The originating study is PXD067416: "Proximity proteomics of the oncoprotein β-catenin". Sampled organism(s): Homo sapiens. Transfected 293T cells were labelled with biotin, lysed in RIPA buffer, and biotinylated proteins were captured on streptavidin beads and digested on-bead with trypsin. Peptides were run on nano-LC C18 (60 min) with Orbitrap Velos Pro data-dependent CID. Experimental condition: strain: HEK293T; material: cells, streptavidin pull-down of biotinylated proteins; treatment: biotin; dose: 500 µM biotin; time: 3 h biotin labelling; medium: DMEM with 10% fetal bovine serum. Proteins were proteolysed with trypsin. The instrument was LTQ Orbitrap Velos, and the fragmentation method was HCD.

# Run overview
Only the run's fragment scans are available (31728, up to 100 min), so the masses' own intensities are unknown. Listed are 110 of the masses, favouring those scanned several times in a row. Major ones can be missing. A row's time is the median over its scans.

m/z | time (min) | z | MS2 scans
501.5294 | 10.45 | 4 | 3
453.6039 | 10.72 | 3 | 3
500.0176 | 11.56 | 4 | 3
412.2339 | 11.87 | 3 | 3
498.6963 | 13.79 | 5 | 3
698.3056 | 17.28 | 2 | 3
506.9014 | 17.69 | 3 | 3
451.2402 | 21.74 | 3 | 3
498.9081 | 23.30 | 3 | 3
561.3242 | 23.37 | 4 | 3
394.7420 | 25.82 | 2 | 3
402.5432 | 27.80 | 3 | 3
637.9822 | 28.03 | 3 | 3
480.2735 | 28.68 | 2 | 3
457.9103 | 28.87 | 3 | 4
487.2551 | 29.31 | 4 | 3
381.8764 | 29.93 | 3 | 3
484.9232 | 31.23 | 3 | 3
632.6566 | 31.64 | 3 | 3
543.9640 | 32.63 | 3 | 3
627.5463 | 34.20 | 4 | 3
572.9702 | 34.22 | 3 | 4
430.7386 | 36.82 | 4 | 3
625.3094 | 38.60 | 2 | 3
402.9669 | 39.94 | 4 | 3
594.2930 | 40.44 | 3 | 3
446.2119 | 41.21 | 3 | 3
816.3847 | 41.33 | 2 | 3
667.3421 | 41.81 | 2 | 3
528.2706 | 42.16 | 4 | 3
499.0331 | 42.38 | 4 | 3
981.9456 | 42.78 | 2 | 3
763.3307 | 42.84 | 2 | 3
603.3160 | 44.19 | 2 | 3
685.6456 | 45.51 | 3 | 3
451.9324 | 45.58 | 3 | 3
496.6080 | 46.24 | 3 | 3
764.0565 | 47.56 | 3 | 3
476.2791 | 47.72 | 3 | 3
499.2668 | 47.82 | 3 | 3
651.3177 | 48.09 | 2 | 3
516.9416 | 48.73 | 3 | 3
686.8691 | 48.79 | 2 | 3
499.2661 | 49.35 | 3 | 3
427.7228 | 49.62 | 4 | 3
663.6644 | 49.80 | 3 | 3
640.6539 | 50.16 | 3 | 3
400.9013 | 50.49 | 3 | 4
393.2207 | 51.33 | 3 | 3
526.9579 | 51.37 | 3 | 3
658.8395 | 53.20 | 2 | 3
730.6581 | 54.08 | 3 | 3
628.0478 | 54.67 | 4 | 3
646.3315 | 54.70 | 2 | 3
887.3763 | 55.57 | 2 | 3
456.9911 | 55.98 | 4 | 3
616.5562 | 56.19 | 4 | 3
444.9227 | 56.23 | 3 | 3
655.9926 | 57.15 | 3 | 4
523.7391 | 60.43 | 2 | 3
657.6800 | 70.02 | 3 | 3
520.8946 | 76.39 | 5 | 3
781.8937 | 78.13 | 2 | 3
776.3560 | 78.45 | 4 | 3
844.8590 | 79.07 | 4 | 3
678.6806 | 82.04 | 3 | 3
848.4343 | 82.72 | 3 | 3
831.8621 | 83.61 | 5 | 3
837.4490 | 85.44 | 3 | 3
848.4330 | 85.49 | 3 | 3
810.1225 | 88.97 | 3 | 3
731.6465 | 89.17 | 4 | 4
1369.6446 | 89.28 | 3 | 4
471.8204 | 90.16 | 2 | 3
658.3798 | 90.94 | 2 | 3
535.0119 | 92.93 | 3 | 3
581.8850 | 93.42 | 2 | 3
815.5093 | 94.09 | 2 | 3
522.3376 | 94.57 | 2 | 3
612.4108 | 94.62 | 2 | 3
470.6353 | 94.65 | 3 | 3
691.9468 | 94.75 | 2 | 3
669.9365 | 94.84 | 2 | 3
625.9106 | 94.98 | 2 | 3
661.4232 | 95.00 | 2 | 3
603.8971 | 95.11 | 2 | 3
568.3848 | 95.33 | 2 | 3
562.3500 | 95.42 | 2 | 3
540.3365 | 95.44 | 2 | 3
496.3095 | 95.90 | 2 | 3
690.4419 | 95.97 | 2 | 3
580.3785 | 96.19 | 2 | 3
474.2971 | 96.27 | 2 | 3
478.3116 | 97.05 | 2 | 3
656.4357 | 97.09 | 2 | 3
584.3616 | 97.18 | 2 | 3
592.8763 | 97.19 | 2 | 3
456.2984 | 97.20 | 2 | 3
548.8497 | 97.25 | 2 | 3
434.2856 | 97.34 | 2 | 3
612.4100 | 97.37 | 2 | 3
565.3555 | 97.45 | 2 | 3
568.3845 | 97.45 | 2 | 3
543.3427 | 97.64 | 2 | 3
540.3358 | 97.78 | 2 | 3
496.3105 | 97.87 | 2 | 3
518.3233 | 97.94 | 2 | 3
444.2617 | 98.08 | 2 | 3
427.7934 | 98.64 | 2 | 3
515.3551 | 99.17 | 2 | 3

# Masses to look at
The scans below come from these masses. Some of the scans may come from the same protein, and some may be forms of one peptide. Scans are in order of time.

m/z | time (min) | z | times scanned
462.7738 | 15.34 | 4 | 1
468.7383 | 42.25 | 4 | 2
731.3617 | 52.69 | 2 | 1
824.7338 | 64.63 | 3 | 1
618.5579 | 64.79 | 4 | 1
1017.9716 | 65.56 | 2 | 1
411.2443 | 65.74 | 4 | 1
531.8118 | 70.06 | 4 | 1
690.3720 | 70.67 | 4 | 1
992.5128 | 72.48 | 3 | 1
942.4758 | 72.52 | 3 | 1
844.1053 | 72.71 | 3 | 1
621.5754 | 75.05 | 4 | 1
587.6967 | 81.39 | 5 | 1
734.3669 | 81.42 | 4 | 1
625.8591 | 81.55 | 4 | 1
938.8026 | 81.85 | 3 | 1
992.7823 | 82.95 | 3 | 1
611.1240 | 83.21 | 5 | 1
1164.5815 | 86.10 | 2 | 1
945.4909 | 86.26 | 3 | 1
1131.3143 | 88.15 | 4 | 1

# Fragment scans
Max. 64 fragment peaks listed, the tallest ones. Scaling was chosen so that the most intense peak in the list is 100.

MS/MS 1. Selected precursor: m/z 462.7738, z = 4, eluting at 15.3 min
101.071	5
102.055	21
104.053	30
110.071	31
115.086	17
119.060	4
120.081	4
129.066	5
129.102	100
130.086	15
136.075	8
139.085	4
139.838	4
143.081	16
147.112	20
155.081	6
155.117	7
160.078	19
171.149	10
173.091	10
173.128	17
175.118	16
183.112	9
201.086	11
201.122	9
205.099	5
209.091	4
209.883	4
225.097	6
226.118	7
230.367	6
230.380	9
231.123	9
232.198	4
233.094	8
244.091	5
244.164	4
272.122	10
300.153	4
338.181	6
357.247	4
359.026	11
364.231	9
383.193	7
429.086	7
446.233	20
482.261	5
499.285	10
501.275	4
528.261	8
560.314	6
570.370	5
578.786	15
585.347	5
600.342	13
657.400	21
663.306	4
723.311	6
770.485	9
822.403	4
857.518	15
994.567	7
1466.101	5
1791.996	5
Labelled peaks: y1 +K at 147.112, y3 +PL at 357.247, y5 +GR at 570.370, y6 +S at 657.400, y7 +L at 770.485, y8 +S at 857.518, y9 +H at 994.567, b5 at 499.285, y1-18 at 129.102, y1-17 at 130.086, b2-17 at 183.112, b4-17 at 383.193, b5-17 at 482.261, AAE internal at 272.122, AEV internal at 300.153, HSL internal at 338.181, Imm-E at 102.055, Imm-H at 110.071
Proposed sequence: KAAEVLNKHSLSGRPLK, probability 99%
Protein: Heterogeneous nuclear ribonucleoprotein M (HNRNPM, P52272)

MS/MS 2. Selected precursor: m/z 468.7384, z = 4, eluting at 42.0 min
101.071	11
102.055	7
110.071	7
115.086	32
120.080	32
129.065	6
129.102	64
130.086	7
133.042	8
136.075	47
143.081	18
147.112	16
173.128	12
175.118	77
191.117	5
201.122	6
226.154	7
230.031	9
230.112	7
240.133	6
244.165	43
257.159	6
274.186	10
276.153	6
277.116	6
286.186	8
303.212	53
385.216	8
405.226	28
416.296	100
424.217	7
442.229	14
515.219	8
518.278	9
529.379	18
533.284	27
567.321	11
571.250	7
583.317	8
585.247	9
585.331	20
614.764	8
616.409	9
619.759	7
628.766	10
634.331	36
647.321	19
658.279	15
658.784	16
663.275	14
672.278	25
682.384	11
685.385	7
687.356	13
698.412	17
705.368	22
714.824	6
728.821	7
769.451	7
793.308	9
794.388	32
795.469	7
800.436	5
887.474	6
Labelled peaks: y1 +R at 175.118, y5 at 533.284, y15(2+) at 687.356, b2 +SL at 201.122, b9(2+) at 385.216, b11(2+) +GG at 442.229, y4-17(2+) at 230.112, b3-18 at 240.133, a2 at 173.128, Imm-E at 102.055
Proposed sequence: SLGSGPGGRGGTRAGAGTEAR, probability 75%; or VSVDAGRGGGESLQEASPR, probability 15%
Different peptides fit this precursor.
Protein: Transcriptional repressor scratch 1 (SCRT1, Q9BWW7), if the peptide is right

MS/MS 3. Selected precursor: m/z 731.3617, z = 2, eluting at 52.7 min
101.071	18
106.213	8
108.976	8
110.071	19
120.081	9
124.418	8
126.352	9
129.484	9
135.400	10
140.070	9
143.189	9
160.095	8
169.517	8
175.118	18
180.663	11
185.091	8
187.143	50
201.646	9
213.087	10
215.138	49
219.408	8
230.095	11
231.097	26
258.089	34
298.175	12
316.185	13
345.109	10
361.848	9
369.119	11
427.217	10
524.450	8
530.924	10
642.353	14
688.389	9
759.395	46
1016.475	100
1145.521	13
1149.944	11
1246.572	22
Labelled peaks: no assignments
Proposed sequence: none found

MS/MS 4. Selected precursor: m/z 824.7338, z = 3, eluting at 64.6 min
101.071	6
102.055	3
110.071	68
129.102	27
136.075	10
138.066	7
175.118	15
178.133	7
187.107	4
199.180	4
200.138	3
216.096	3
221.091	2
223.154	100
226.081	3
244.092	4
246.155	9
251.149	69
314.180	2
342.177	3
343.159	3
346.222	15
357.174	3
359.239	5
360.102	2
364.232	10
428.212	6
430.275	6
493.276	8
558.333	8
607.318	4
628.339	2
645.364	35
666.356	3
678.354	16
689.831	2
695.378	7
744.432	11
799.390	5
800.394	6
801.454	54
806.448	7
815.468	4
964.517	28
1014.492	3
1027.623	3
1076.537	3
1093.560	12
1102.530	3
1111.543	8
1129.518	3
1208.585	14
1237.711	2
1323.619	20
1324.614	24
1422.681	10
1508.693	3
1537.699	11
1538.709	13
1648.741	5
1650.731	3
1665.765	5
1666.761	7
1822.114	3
Labelled peaks: y1 +R at 175.118, y2 +A at 246.155, y3 +L at 359.239, y4 +A at 430.275, y5 +Q at 558.333, y6 +S at 645.364, y7 +V at 744.432, y8 +G at 801.454, y9 +Y at 964.517, y10 +E at 1093.560, y11 +D at 1208.585, y12 +D at 1323.619, y13 +V at 1422.681, y14 +D at 1537.699, y15 +Q at 1665.765, b2 +HI at 251.149, b3 +I at 364.232, b4 +E at 493.276, b5 +N at 607.318, b6 +A at 678.354, b7 +K at 806.448, b12(2+) at 689.831, y6-17 at 628.339, y6-18(2+) at 314.180, y10-17 at 1076.537, y15-17 at 1648.741, y20-17(2+) at 1102.530, b3-18 at 346.222, a2 at 223.154, VS internal at 187.107, AK internal at 200.138, SQ internal at 216.096, YG internal at 221.091, EN-18 internal at 226.081, EN internal at 244.092, QDV internal at 343.159, IEN internal at 357.174, DDE internal at 360.102, IENA internal at 428.212, Imm-Q at 101.071, Imm-E at 102.055, Imm-H at 110.071, Imm-Y at 136.075, y12 M+1 at 1324.614, y14 M+1 at 1538.709, y15 M+1 at 1666.761
Proposed sequence: HIIENAKQDVDDEYGVSQALAR via the M+1 peak, probability 75%; or HIIENAKQ[Deamidated]DVDDEYGVSQALAR, probability 15%
The 1 Da shift has two readings: isotope or deamidation.
Protein: SWI/SNF-related matrix-associated actin-dependent regulator of chromatin subfamily A member 4 (SMARCA4, P51532)

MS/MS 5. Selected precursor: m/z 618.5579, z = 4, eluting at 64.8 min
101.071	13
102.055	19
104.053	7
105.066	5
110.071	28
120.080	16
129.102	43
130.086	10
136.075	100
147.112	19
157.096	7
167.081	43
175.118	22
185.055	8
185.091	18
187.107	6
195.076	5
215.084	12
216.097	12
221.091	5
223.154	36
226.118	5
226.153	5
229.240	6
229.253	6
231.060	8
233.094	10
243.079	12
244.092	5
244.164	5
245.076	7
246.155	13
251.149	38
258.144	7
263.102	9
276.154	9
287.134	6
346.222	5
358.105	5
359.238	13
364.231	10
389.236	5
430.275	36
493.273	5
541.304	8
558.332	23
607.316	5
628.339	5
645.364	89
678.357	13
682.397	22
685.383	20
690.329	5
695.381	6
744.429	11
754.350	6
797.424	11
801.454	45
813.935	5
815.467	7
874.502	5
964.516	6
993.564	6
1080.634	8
Labelled peaks: y1 +R at 175.118, y2 +A at 246.155, y3 +L at 359.238, y4 +A at 430.275, y5 +Q at 558.332, y6 +S at 645.364, y7 +V at 744.429, y8 +G at 801.454, y9 +Y at 964.516, b2 +HI at 251.149, b3 +I at 364.231, b4 +E at 493.273, b5 +N at 607.316, b6 +A at 678.357, b13(2+) at 754.350, y5-17 at 541.304, y6-17 at 628.339, b3-18 at 346.222, a2 at 223.154, GV-28 internal at 129.102, GV internal at 157.096, VS internal at 187.107, SQ internal at 216.097, YG internal at 221.091, DD internal at 231.060, EN internal at 244.092, DE internal at 245.076, SQA internal at 287.134, Imm-Q at 101.071, Imm-E at 102.055, Imm-H at 110.071, Imm-Y at 136.075
Proposed sequence: HIIENAKQDVDDEYGVSQALAR, probability 99%
Protein: SWI/SNF-related matrix-associated actin-dependent regulator of chromatin subfamily A member 4 (SMARCA4, P51532)

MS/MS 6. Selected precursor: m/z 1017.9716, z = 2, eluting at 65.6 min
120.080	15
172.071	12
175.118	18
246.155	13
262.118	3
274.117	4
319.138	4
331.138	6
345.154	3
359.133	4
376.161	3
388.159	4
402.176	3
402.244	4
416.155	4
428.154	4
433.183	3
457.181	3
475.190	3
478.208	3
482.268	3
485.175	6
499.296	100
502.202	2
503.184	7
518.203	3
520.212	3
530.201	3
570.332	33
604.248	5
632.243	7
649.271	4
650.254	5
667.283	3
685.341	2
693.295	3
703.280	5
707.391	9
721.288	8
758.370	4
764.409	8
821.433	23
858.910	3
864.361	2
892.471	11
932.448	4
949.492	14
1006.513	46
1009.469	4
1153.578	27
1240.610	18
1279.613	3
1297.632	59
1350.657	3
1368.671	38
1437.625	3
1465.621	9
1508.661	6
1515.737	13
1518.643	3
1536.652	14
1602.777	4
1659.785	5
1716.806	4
Labelled peaks: y1 +R at 175.118, y2 +A at 246.155, y4 +GV at 402.244, y5 +P at 499.296, y6 +A at 570.332, y7 +H at 707.391, y8 +G at 764.409, y9 +G at 821.433, y10 +A at 892.471, y11 +G at 949.492, y12 +G at 1006.513, y13 +F at 1153.578, y14 +S at 1240.610, y15 +G at 1297.632, y16 +A at 1368.671, y17 +F at 1515.737, y17(2+) at 758.370, y18 +S at 1602.777, y19 +G at 1659.785, y20 +G at 1716.806, y20(2+) at 858.910, y21(2+) +F at 932.448, b2 +GN at 172.071, b3 +F at 319.138, b4 +G at 376.161, b5 +G at 433.183, b6 +S at 520.212, b7 +F at 667.283, b17 at 1465.621, b18 +A at 1536.652, y5-17 at 482.268, y15-18 at 1279.613, y16-18 at 1350.657, b4-17 at 359.133, b5-17 at 416.155, b6-18 at 502.202, b6-17 at 503.184, b7-18 at 649.271, b7-17 at 650.254, b8-17 at 721.288, b10-18 at 864.361, b18-18 at 1518.643, a17 at 1437.625, a18 at 1508.661, p-17(2+) at 1009.469, NF internal at 262.118, Imm-F at 120.080
Proposed sequence: GNFGGSFAGSFGGAGGHAPGVAR, probability 99%
Protein: Heterogeneous nuclear ribonucleoprotein M (HNRNPM, P52272)

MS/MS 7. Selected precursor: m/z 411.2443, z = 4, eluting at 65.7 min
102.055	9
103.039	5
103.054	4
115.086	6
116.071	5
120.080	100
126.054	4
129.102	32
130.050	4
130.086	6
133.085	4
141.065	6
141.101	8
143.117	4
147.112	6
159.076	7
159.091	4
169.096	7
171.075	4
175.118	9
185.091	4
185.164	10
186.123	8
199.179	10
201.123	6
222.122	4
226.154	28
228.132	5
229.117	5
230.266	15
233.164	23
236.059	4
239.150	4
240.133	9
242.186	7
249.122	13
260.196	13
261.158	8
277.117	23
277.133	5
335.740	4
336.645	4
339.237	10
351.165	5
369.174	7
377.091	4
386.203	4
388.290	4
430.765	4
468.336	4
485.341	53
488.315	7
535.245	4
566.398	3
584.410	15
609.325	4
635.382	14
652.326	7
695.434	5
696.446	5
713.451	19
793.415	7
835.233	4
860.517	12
Labelled peaks: y1 +K at 147.112, y2 +L at 260.196, y3 +K at 388.290, y4 +P at 485.341, y5 +V at 584.410, y6 +E at 713.451, y7 +F at 860.517, y7(2+) at 430.765, b3 +QKE at 386.203, y1-18 at 129.102, y1-17 at 130.086, y2-18 at 242.186, b2-18 at 239.150, b2-17 at 240.133, b2-18(2+) at 120.080, b3-17 at 369.174, b3-17(2+) at 185.091, b5-17(2+) at 277.133, b6-17 at 652.326, EV-28 internal at 201.123, PK internal at 226.154, EV internal at 229.117, LF-28 internal at 233.164, FE-28 internal at 249.122, LF internal at 261.158, FE internal at 277.117, PKL internal at 339.237, Imm-E at 102.055
Proposed sequence: QKEPSVLFEVPKLK, probability 99%
Protein: Synaptotagmin-like protein 4 (SYTL4, Q96C24)

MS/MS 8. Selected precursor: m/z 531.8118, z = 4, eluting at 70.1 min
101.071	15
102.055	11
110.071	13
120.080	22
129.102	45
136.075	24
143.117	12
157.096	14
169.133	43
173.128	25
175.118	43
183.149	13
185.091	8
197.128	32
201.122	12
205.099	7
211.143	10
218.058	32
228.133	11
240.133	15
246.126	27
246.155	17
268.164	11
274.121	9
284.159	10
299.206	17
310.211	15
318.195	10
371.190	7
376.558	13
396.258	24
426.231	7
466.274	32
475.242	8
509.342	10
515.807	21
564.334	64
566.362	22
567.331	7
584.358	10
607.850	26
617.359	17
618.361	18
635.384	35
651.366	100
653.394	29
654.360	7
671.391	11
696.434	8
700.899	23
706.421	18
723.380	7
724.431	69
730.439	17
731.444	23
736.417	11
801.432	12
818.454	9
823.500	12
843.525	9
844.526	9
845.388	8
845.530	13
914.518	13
Labelled peaks: y1 +R at 175.118, y5 at 584.358, y6 +S at 671.391, y7 +F at 818.454, y8(2+) +L at 466.274, y9(2+) +V at 515.807, y10(2+) +P at 564.334, y10(3+) at 376.558, y11(2+) +S at 607.850, y12(2+) +S at 651.366, y13(2+) +V at 700.899, y14(2+) +A at 736.417, b3 +KGL at 299.206, b4 +P at 396.258, b5 +L at 509.342, b6 +G at 566.362, b7 +S at 653.394, b8 +A at 724.431, b9 +V at 823.500, y5-17 at 567.331, y6-17 at 654.360, y7-17 at 801.432, y8-17 at 914.518, b7-18 at 635.384, b7-18(2+) at 318.195, b8-18 at 706.421, a8 at 696.434, VG-28 internal at 129.102, VG internal at 157.096, PV-28 internal at 169.133, LP-28 internal at 183.149, SP internal at 185.091, PV internal at 197.128, LP internal at 211.143, GLP internal at 268.164, SPV internal at 284.159, PVL internal at 310.211, VSSP internal at 371.190, PLGSA internal at 426.231, Imm-F at 120.080
Proposed sequence: KGLPLGSAVSSPVLFSPVGRR, probability 99%
Protein: Nuclear pore complex protein Nup133 (NUP133, Q8WUM0)

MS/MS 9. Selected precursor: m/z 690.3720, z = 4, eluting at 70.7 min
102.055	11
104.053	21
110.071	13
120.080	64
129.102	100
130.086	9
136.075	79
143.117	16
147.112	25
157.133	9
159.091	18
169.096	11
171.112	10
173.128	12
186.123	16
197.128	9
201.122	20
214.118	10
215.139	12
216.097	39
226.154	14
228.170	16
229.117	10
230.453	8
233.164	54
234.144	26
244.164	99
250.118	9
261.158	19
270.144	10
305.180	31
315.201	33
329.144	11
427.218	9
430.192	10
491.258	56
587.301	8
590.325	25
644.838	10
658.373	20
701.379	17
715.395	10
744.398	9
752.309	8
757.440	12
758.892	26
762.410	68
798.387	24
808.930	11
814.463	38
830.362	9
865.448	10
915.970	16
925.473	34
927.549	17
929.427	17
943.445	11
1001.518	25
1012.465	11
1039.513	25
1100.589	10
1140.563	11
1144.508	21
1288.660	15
Labelled peaks: y1 +K at 147.112, y2 +P at 244.164, y3 +A at 315.201, y9 at 1001.518, y10 +V at 1100.589, y12 +ST at 1288.660, y12(2+) at 644.838, y13(2+) +L at 701.379, y14(2+) +D at 758.892, y16(2+) +NV at 865.448, y17(2+) +T at 915.970, b2 +VK at 228.170, b6 at 658.373, b7 +V at 757.440, b8 +G at 814.463, b9 +I at 927.549, y1-18 at 129.102, y1-17 at 130.086, y2-18 at 226.154, NVD internal at 329.144, TNVD internal at 430.192, Imm-E at 102.055
Proposed sequence: VKISTEVGITNVDLSTVDKDQSIAPK via the M+1 peak, probability 90%
Protein: Dolichyl-diphosphooligosaccharide--protein glycosyltransferase subunit 2 (RPN2, P04844)

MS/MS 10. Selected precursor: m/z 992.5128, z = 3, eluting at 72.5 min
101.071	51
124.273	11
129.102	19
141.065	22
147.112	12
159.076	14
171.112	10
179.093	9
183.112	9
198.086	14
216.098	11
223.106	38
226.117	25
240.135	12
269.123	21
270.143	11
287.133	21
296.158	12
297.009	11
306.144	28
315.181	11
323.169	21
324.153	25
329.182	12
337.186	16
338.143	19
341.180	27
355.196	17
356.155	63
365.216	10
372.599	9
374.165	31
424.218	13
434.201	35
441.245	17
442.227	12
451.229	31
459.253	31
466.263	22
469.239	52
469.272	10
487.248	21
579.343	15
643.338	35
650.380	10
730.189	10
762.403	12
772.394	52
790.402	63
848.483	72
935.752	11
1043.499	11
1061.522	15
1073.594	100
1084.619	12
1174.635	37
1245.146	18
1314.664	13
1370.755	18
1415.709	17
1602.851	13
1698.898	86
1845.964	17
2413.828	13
Labelled peaks: y1 +K at 147.112, y3 +FA at 365.216, y3(2+) at 183.112, y4 +T at 466.263, y5 +L at 579.343, y6 +A at 650.380, y8 +PT at 848.483, y10 +PQ at 1073.594, y11 +T at 1174.635, y13 +PV at 1370.755, y17 at 1698.898, y18 +F at 1845.964, b2 +GT at 159.076, b3 +Q at 287.133, b4 +S at 374.165, b5 +L at 487.248, y1-18 at 129.102, b2-18 at 141.065, b3-18 at 269.123, b4-18 at 356.155, b5-18 at 469.239, a5 at 459.253, QS-18 internal at 198.086, QS internal at 216.098, PQ internal at 226.117, PTA internal at 270.143, PQP internal at 323.169, QSL internal at 329.182, SGPV internal at 341.180, GPVT internal at 355.196, TPQP internal at 424.218, Imm-Q at 101.071
Proposed sequence: GTQSLPTASASKFPSSGPVTPQPTALTFAK via the M+1 peak, probability 80%
Protein: Lipid droplet-regulating VLDL assembly factor AUP1 (AUP1, Q9Y679), if the peptide is right

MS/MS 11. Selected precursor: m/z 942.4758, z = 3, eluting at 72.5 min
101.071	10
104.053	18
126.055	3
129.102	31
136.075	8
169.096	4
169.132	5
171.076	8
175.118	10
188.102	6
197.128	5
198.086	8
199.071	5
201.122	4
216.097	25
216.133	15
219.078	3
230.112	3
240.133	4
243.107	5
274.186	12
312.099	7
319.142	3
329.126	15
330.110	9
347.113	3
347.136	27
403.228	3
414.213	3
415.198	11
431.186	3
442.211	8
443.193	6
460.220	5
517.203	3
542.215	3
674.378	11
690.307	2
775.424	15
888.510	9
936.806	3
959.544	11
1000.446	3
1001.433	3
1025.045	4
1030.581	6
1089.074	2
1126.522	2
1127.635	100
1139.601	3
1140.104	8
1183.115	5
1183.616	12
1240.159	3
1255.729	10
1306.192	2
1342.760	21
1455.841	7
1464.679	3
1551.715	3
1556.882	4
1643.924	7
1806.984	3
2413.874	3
Labelled peaks: y1 +R at 175.118, y2 +V at 274.186, y3 +E at 403.228, y6 +GTL at 674.378, y7 +T at 775.424, y8 +L at 888.510, y9 +A at 959.544, y10 +A at 1030.581, y11 +P at 1127.635, y12 +K at 1255.729, y13 +S at 1342.760, y14 +L at 1455.841, y15 +T at 1556.882, y16 +S at 1643.924, y17 +Y at 1806.984, y19(2+) +NQ at 1025.045, y20(2+) +Q at 1089.074, y21(2+) +T at 1139.601, y22(2+) +S at 1183.115, b2 +QS at 216.097, b3 +M at 347.136, b4 +I at 460.220, b2-18 at 198.086, b2-17 at 199.071, b3-18 at 329.126, b3-17 at 330.110, b4-18 at 442.211, b4-17 at 443.193, b9-18 at 1000.446, b9-17 at 1001.433, b13-18 at 1464.679, a1 at 101.071, a2 at 188.102, a3 at 319.142, PA internal at 169.096, IS internal at 201.122, SK internal at 216.133, SM internal at 219.078, TQ internal at 230.112, PAA internal at 240.133, QN internal at 243.107, STQN internal at 431.186, Imm-M at 104.053, Imm-Y at 136.075, y21(2+) M+1 at 1140.104, y22(2+) M+1 at 1183.616
Proposed sequence: QSMISTQNQYSTLSKPAALTGTLEVR via the M+1 peak, probability 90%
Protein: Serine/threonine-protein kinase N2 (PKN2, Q16513)

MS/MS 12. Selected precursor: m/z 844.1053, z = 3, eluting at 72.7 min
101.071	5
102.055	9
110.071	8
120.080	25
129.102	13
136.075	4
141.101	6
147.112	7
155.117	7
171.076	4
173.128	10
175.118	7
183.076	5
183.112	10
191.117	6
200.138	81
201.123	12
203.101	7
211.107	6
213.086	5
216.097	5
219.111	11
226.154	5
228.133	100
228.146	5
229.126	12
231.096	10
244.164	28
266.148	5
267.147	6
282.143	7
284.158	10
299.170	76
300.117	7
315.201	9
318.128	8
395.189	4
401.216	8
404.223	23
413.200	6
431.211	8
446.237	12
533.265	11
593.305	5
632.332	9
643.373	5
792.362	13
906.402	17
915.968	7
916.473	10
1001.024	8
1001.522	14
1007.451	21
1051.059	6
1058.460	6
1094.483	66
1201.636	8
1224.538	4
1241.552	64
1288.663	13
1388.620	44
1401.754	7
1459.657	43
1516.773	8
Labelled peaks: y1 +K at 147.112, y2 +P at 244.164, y3 +A at 315.201, y6 +QSI at 643.373, y9 +DKD at 1001.522, y11 +TV at 1201.636, y12 +S at 1288.663, y13 +L at 1401.754, y14 +D at 1516.773, y17(2+) +TNV at 915.968, y19(2+) +GI at 1001.024, b2 +IS at 201.123, b4 +TE at 431.211, y1-18 at 129.102, y2-18 at 226.154, b2-18 at 183.112, b3-18 at 284.158, b4-18 at 413.200, a2 at 173.128, Imm-Q at 101.071, Imm-E at 102.055, y17(2+) M+1 at 916.473
Proposed sequence: ISTEVGITNVDLSTVDKDQSIAPK, probability 90%
Protein: Dolichyl-diphosphooligosaccharide--protein glycosyltransferase subunit 2 (RPN2, P04844)

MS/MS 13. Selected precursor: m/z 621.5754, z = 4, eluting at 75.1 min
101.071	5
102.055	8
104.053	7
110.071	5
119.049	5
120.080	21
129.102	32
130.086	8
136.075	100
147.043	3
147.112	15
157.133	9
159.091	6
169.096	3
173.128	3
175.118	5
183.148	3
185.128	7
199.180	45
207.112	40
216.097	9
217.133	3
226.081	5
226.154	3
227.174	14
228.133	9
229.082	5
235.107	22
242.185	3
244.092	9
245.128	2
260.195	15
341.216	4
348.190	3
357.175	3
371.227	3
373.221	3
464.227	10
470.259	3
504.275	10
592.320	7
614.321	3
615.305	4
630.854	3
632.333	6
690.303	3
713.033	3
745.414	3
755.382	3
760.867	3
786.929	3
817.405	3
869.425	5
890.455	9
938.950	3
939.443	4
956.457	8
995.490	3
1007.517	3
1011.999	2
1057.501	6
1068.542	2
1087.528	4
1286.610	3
Labelled peaks: y1 +R at 175.118, y4 +GMT at 464.227, y5 +K at 592.320, y6 +Y at 755.382, y7 +N at 869.425, y8 +S at 956.457, y9 +T at 1057.501, y17(2+) at 1007.517, b2 +LI at 227.174, b3 +N at 341.216, b4 +E at 470.259, a2 at 199.180, NE-28 internal at 216.097, NE-18 internal at 226.081, IN internal at 228.133, NE internal at 244.092, INE internal at 357.175, Imm-E at 102.055, Imm-M at 104.053, Imm-F at 120.080, Imm-Y at 136.075, Imm-W at 159.091
Proposed sequence: LINEWSRPIFGLTSNYKGMTR, probability 99%
Protein: Protein IWS1 homolog (IWS1, Q96ST2)

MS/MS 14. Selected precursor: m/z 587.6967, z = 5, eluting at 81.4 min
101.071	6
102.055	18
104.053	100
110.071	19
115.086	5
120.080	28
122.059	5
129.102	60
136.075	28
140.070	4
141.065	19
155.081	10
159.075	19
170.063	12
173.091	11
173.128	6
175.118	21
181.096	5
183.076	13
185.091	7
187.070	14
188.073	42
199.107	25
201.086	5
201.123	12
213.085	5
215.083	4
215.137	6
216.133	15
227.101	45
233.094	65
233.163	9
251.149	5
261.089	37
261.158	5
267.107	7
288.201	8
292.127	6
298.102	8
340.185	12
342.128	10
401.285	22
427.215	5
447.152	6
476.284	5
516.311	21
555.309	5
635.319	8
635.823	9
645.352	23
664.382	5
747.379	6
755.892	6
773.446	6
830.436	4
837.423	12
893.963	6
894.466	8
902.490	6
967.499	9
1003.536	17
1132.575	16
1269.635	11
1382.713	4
Labelled peaks: y1 +R at 175.118, y2 +I at 288.201, y3 +L at 401.285, y4 +D at 516.311, y5 +E at 645.352, y6 +K at 773.446, y7 +E at 902.490, y8 +T at 1003.536, y9 +E at 1132.575, y10 +H at 1269.635, y10(2+) at 635.319, y11 +L at 1382.713, y12(2+) +Q at 755.892, y13(2+) +Y at 837.423, y14(2+) +L at 893.963, y15(2+) +F at 967.499, b2 +ME at 261.089, b4 +AD at 447.152, y12-17(2+) at 747.379, a2 at 233.094, AD-28 internal at 159.075, EA-28 internal at 173.091, LS-28 internal at 173.128, EA-18 internal at 183.076, DP-28 internal at 185.091, AD internal at 187.070, PE-28 internal at 199.107, EA internal at 201.086, LS internal at 201.123, DP internal at 213.085, SK internal at 216.133, PE internal at 227.101, FL-28 internal at 233.163, LH internal at 251.149, FL internal at 261.158, HE internal at 267.107, YQ internal at 292.127, PEL internal at 340.185, DPE internal at 342.128, PELS internal at 427.215, LSKF internal at 476.284, PELSK internal at 555.309, Imm-Q at 101.071, Imm-E at 102.055, Imm-M at 104.053, Imm-H at 110.071, Imm-F at 120.080, Imm-Y at 136.075, y10(2+) M+1 at 635.823, y14(2+) M+1 at 894.466
Proposed sequence: MEADPELSKFLYQLHETEKEDLIR, probability 99%
Protein: U5 small nuclear ribonucleoprotein 200 kDa helicase (SNRNP200, O75643)

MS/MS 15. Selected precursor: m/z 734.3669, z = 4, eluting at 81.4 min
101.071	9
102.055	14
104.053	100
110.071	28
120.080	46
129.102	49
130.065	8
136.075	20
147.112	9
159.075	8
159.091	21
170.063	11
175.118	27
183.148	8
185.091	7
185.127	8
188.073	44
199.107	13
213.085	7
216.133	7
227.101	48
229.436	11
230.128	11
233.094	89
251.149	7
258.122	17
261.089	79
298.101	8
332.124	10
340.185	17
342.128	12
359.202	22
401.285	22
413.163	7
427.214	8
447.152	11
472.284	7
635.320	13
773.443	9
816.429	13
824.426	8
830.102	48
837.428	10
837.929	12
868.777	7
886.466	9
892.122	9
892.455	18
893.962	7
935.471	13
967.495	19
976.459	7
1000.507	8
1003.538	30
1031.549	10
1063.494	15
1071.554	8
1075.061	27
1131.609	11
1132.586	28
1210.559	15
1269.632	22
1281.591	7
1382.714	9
The same neutral mass as scan 14, in a different charge state and at about the same time. Recurring here: scan 14's y8, y9, y10, y10(2+), y11, y13(2+), y14(2+) and y15(2+).
Labelled peaks: y1 +R at 175.118, y3 +LI at 401.285, y6 +KED at 773.443, y8 +TE at 1003.538, y9 +E at 1132.586, y10 +H at 1269.632, y10(2+) at 635.320, y11 +L at 1382.714, y13(2+) +YQ at 837.428, y14(2+) +L at 893.962, y15(2+) +F at 967.495, y16(2+) +K at 1031.549, y17(2+) +S at 1075.061, y18(2+) +L at 1131.609, y20(3+) +PE at 830.102, y22(3+) +AD at 892.122, b2 +ME at 261.089, b3 +A at 332.124, b4 +D at 447.152, a2 at 233.094, DP-28 internal at 185.091, PE-28 internal at 199.107, DP internal at 213.085, SK internal at 216.133, PE internal at 227.101, LH internal at 251.149, PEL internal at 340.185, DPE internal at 342.128, EADP internal at 413.163, PELS internal at 427.214, Imm-Q at 101.071, Imm-E at 102.055, Imm-M at 104.053, Imm-H at 110.071, Imm-F at 120.080, Imm-Y at 136.075, y13(2+) M+1 at 837.929, y22(3+) M+1 at 892.455
Proposed sequence: MEADPELSKFLYQLHETEKEDLIR, probability 99%
Protein: U5 small nuclear ribonucleoprotein 200 kDa helicase (SNRNP200, O75643)

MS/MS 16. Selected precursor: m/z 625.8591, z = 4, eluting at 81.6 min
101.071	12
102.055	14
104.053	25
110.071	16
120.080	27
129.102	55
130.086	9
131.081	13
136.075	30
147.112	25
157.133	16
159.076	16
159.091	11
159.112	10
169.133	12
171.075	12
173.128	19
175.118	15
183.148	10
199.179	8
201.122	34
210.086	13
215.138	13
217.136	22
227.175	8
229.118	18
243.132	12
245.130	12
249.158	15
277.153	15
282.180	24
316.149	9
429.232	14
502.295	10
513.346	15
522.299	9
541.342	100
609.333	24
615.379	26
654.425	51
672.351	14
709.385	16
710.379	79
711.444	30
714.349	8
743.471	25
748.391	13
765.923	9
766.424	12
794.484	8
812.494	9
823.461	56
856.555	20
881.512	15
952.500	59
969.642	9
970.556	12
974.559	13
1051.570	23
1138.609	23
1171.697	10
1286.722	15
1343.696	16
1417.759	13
Labelled peaks: y1 +K at 147.112, y4 +NQL at 502.295, y5 +L at 615.379, y6 +K at 743.471, y7 +L at 856.555, y8 +L at 969.642, y10 +SD at 1171.697, y11 +D at 1286.722, y12 +M at 1417.759, y12(2+) at 709.385, y13(2+) +I at 765.923, b5 at 541.342, b6 +I at 654.425, b7 +G at 711.444, b8 +T at 812.494, b10 +SA at 970.556, y1-18 at 129.102, y1-17 at 130.086, b8-18 at 794.484, b9-18 at 881.512, a5 at 513.346, SDL internal at 316.149, SDLL internal at 429.232, Imm-Q at 101.071, Imm-M at 104.053, y13(2+) M+1 at 766.424
Proposed sequence: RLLSAIGTSAIMDSDLLKLNQLK, probability 99%
Protein: Histone-lysine N-methyltransferase SETD1A (SETD1A, O15047)

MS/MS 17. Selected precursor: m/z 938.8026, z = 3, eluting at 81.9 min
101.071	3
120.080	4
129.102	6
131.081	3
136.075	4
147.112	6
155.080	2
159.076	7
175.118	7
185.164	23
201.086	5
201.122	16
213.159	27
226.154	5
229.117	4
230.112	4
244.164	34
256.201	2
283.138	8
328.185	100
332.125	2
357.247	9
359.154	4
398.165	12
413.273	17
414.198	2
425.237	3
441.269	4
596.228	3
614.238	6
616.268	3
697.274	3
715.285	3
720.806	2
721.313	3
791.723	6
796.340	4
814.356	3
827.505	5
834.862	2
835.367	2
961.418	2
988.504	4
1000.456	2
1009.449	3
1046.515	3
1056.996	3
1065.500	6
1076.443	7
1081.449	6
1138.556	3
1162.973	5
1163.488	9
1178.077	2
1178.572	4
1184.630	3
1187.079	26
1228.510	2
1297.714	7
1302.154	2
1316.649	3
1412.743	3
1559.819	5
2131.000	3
Labelled peaks: y1 +K at 147.112, y2 +P at 244.164, y3 +L at 357.247, y7 at 827.505, y10 +QND at 1184.630, y11 +I at 1297.714, y12 +D at 1412.743, y13 +F at 1559.819, y17(2+) at 988.504, y20(2+) +GQD at 1138.556, y21(2+) +P at 1187.079, b2 +VL at 213.159, b3 +D at 328.185, b4 +I at 441.269, y1-18 at 129.102, y2-18 at 226.154, y21-18(2+) at 1178.077, y21-17(2+) at 1178.572, a2 at 185.164, a4 at 413.273, PG internal at 155.080, TV internal at 201.122, LD internal at 229.117, PGQ internal at 283.138, PGQD internal at 398.165, PGQDSE internal at 614.238, Imm-Q at 101.071, Imm-F at 120.080
Proposed sequence: VLDIPGQDSETVFDIQNDRNSILPK via the M+1 peak, probability 40%
Protein: Serine/threonine-protein kinase N2 (PKN2, Q16513), if the peptide is right

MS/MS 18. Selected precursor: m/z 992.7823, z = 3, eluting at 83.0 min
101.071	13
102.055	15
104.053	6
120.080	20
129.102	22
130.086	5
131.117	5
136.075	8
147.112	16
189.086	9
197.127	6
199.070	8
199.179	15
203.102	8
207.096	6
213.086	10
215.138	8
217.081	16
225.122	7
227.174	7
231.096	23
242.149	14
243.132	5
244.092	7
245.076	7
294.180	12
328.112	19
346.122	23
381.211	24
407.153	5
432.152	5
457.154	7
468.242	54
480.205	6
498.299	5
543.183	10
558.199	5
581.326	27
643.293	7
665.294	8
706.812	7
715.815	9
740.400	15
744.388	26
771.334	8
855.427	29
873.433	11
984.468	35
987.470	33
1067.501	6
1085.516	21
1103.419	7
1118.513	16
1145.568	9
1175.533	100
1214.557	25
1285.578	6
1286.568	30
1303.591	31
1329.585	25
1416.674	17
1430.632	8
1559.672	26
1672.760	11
Labelled peaks: y1 +K at 147.112, y2 +F at 294.180, y3 +S at 381.211, y4 +S at 468.242, y5 +L at 581.326, y6 +Y at 744.388, y7 +E at 873.433, y8 +N at 987.470, y9 +M at 1118.513, y10 +G at 1175.533, y11 +Q at 1303.591, y12 +L at 1416.674, b2 +LL at 227.174, b4 +DR at 498.299, b6 +NQ at 740.400, b7 +D at 855.427, b8 +E at 984.468, b9 +T at 1085.516, b10 +E at 1214.557, b11 +D at 1329.585, b11(2+) at 665.294, b12 +T at 1430.632, b12(2+) at 715.815, b13 +E at 1559.672, b14 +L at 1672.760, y1-18 at 129.102, y1-17 at 130.086, y11-18 at 1285.578, y11-17 at 1286.568, y11-18(2+) at 643.293, b9-18 at 1067.501, b12-18(2+) at 706.812, b13-18(2+) at 771.334, a2 at 199.179, DT-28 internal at 189.086, DT-18 internal at 199.070, ET-28 internal at 203.102, ET-18 internal at 213.086, EL-28 internal at 215.138, DT internal at 217.081, EL-18 internal at 225.122, ET internal at 231.096, LQ internal at 242.149, EL internal at 243.132, QD internal at 244.092, DE internal at 245.076, DET-18 internal at 328.112, DET internal at 346.122, NEY internal at 407.153, GMNE internal at 432.152, Imm-Q at 101.071, Imm-E at 102.055, Imm-M at 104.053, Imm-F at 120.080, Imm-Y at 136.075
Proposed sequence: LLDRNQDETEDTELQGMNEYLSSFK via the M+1 peak, probability 90%
Protein: Chromodomain-helicase-DNA-binding protein 4 (CHD4, Q14839)

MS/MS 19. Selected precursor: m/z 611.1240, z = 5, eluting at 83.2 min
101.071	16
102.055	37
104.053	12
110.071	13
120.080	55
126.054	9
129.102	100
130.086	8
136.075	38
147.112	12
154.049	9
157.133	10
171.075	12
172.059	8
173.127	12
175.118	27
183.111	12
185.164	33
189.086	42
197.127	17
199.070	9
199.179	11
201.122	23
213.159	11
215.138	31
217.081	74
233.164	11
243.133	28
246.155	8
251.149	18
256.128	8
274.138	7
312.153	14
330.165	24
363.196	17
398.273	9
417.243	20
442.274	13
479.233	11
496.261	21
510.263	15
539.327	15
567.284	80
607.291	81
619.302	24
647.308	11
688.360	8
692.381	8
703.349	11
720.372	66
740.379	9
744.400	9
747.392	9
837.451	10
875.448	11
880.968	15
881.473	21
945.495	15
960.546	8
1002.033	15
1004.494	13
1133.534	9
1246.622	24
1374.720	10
Labelled peaks: y1 +R at 175.118, y3 +LE at 417.243, y5 +SD at 619.302, y6 +K at 747.392, y7 +Q at 875.448, y8 +E at 1004.494, y9 +E at 1133.534, y10 +L at 1246.622, y11 +K at 1374.720, y12(2+) +I at 744.400, y14(2+) +SV at 837.451, y15(2+) +S at 880.968, y16(2+) +E at 945.495, y17(2+) +L at 1002.033, y19(3+) +SE at 740.379, b2 +LH at 251.149, b4 +NN at 479.233, b5 +Q at 607.291, b6 +L at 720.372, b6-17 at 703.349, a6 at 692.381, SSV-18 internal at 256.128, SSV internal at 274.138, ISE-18 internal at 312.153, ISE internal at 330.165, Imm-Q at 101.071, Imm-E at 102.055, Imm-H at 110.071, y15(2+) M+1 at 881.473
Proposed sequence: LHNNQLISELESSVIKLEEQKSDLER, probability 99%
Protein: Cytospin-B (SPECC1, Q5M775)

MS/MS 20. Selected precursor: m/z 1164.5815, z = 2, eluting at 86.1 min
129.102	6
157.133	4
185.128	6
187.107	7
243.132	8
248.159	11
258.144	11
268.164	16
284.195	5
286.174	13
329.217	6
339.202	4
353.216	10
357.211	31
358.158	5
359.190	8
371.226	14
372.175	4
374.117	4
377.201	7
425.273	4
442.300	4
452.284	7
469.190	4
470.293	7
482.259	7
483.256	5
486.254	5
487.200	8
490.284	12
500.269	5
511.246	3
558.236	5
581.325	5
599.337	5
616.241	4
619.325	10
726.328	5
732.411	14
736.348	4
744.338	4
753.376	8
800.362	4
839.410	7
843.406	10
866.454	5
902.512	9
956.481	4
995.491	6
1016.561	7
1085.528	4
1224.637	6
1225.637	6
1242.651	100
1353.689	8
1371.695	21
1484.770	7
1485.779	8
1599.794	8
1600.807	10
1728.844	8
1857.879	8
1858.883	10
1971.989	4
Labelled peaks: y14 at 1485.779, y17 +EIM at 1858.883, y18 +L at 1971.989, b3 +GWI at 357.211, b4 +L at 470.293, b5 +E at 599.337, b11 at 1242.651, y9-17 at 956.481, y15-17 at 1599.794, y15-17(2+) at 800.362, b3-18 at 339.202, b4-18 at 452.284, b5-18 at 581.325, b11-18 at 1224.637, b11-17 at 1225.637, a3 at 329.217, a4 at 442.300, y15-17 M+1 at 1600.807
Proposed sequence: GWILEIMSSQPLPMSPPSTTR, probability 90%
Protein: Transmembrane protease serine 9 (TMPRSS9, Q7Z410)

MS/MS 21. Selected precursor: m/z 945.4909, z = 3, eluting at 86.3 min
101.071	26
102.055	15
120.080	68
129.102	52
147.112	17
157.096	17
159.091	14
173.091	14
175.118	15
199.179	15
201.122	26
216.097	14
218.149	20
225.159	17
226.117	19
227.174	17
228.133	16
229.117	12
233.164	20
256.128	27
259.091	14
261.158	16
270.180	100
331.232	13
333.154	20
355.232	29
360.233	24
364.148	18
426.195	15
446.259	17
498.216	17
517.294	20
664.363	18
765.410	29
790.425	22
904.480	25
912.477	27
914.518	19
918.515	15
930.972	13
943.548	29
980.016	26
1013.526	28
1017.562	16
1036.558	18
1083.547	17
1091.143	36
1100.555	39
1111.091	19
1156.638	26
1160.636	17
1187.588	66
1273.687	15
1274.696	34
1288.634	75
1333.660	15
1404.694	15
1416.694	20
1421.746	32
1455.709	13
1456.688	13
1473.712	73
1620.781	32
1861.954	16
Labelled peaks: y1 +K at 147.112, y7 at 790.425, y8 +K at 918.515, y10 +EL at 1160.636, y11 +N at 1274.696, y17(2+) at 980.016, y18(2+) +I at 1036.558, b2 +AT at 173.091, y1-18 at 129.102, b3-18 at 256.128, Imm-Q at 101.071, Imm-E at 102.055, Imm-W at 159.091
Proposed sequence: ATTSTNWILESQNINELKSEINSLK via the M+1 peak, probability 85%
Protein: Peroxisomal membrane protein PEX14 (PEX14, O75381)

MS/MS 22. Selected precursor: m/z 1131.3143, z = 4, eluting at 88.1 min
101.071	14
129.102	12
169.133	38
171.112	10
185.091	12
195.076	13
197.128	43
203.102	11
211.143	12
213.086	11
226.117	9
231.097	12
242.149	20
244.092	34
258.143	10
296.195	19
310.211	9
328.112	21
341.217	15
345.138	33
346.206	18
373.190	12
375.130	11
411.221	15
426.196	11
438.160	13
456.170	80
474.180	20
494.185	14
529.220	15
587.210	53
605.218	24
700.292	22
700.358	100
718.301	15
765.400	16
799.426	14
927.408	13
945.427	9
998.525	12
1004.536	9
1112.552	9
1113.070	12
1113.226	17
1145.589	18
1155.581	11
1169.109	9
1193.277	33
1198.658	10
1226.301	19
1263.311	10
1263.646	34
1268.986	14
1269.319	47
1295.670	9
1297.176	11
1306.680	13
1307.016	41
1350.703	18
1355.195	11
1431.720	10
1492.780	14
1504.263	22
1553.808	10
Labelled peaks: y3 +AQK at 346.206, y6 +PQE at 700.358, y7 +V at 799.426, y10 +AFQ at 1145.589, y13(2+) +RID at 765.400, y19(2+) at 1112.552, y20(2+) +L at 1169.109, y22(2+) +KQ at 1297.176, y26(2+) at 1504.263, y30(3+) at 1155.581, y31(3+) +L at 1193.277, y32(3+) +V at 1226.301, y33(3+) +Q at 1268.986, y34(3+) +L at 1306.680, b2 +ET at 231.097, b4 +DQ at 474.180, b5 +M at 605.218, b6 +L at 718.301, b8 +QV at 945.427, y1-18 at 129.102, y2-17 at 258.143, b2-18 at 213.086, b3-18 at 328.112, b4-18 at 456.170, b5-18 at 587.210, b6-18 at 700.292, a2 at 203.102, VP-28 internal at 169.133, LG internal at 171.112, VP internal at 197.128, PQ internal at 226.117, LQ internal at 242.149, DQ internal at 244.092, LQV internal at 341.217, TDQ internal at 345.138, QML internal at 373.190, DQM internal at 375.130, PQEA internal at 426.196, Imm-Q at 101.071, y19(2+) M+1 at 1113.070, y33(3+) M+1 at 1269.319, y34(3+) M+1 at 1307.016
Proposed sequence: ETDQMLQVLQESLGELDKQLTTYLTDRIDAFQVPQEAQK, probability 90%
Protein: Utrophin (UTRN, P46939)

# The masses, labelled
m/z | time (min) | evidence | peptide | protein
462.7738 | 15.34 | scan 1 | KAAEVLNKHSLSGRPLK | HNRNPM
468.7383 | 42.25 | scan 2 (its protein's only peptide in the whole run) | SLGSGPGGRGGTRAGAGTEAR (uncertain) | SCRT1, if the peptide is right (rests on one peptide)
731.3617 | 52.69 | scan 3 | unknown | -
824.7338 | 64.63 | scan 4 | HIIENAKQDVDDEYGVSQALAR via the M+1 peak (uncertain) | SMARCA4
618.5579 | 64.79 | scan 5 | HIIENAKQDVDDEYGVSQALAR | SMARCA4
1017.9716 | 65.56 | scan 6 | GNFGGSFAGSFGGAGGHAPGVAR | HNRNPM
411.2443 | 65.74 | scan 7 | QKEPSVLFEVPKLK | SYTL4
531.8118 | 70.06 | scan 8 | KGLPLGSAVSSPVLFSPVGRR | NUP133
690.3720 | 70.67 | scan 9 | VKISTEVGITNVDLSTVDKDQSIAPK via the M+1 peak | RPN2
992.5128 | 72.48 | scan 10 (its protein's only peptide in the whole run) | GTQSLPTASASKFPSSGPVTPQPTALTFAK via the M+1 peak (uncertain) | AUP1, if the peptide is right (rests on one peptide)
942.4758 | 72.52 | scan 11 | QSMISTQNQYSTLSKPAALTGTLEVR via the M+1 peak | PKN2
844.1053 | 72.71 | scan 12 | ISTEVGITNVDLSTVDKDQSIAPK | RPN2
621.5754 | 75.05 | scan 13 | LINEWSRPIFGLTSNYKGMTR | IWS1
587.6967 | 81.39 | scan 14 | MEADPELSKFLYQLHETEKEDLIR | SNRNP200
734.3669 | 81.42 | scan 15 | MEADPELSKFLYQLHETEKEDLIR | SNRNP200
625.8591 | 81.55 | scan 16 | RLLSAIGTSAIMDSDLLKLNQLK | SETD1A
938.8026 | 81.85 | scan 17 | VLDIPGQDSETVFDIQNDRNSILPK via the M+1 peak (only a guess) | PKN2, if the peptide is right
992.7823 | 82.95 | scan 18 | LLDRNQDETEDTELQGMNEYLSSFK via the M+1 peak | CHD4
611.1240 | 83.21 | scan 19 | LHNNQLISELESSVIKLEEQKSDLER | SPECC1
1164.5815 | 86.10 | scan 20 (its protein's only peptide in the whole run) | GWILEIMSSQPLPMSPPSTTR | TMPRSS9 (rests on one peptide)
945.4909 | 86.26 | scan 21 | ATTSTNWILESQNINELKSEINSLK via the M+1 peak | PEX14
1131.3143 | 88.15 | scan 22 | ETDQMLQVLQESLGELDKQLTTYLTDRIDAFQVPQEAQK | UTRN

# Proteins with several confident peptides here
- Scans 1 and 6: 2 peptides of Heterogeneous nuclear ribonucleoprotein M (HNRNPM, P52272). These scans cover residues 127-143 and 628-650 of its 730 residues.
- Scans 9 and 12: 2 peptides of Dolichyl-diphosphooligosaccharide--protein glycosyltransferase subunit 2 (RPN2, P04844). These scans cover residues 367-392 of its 631 residues.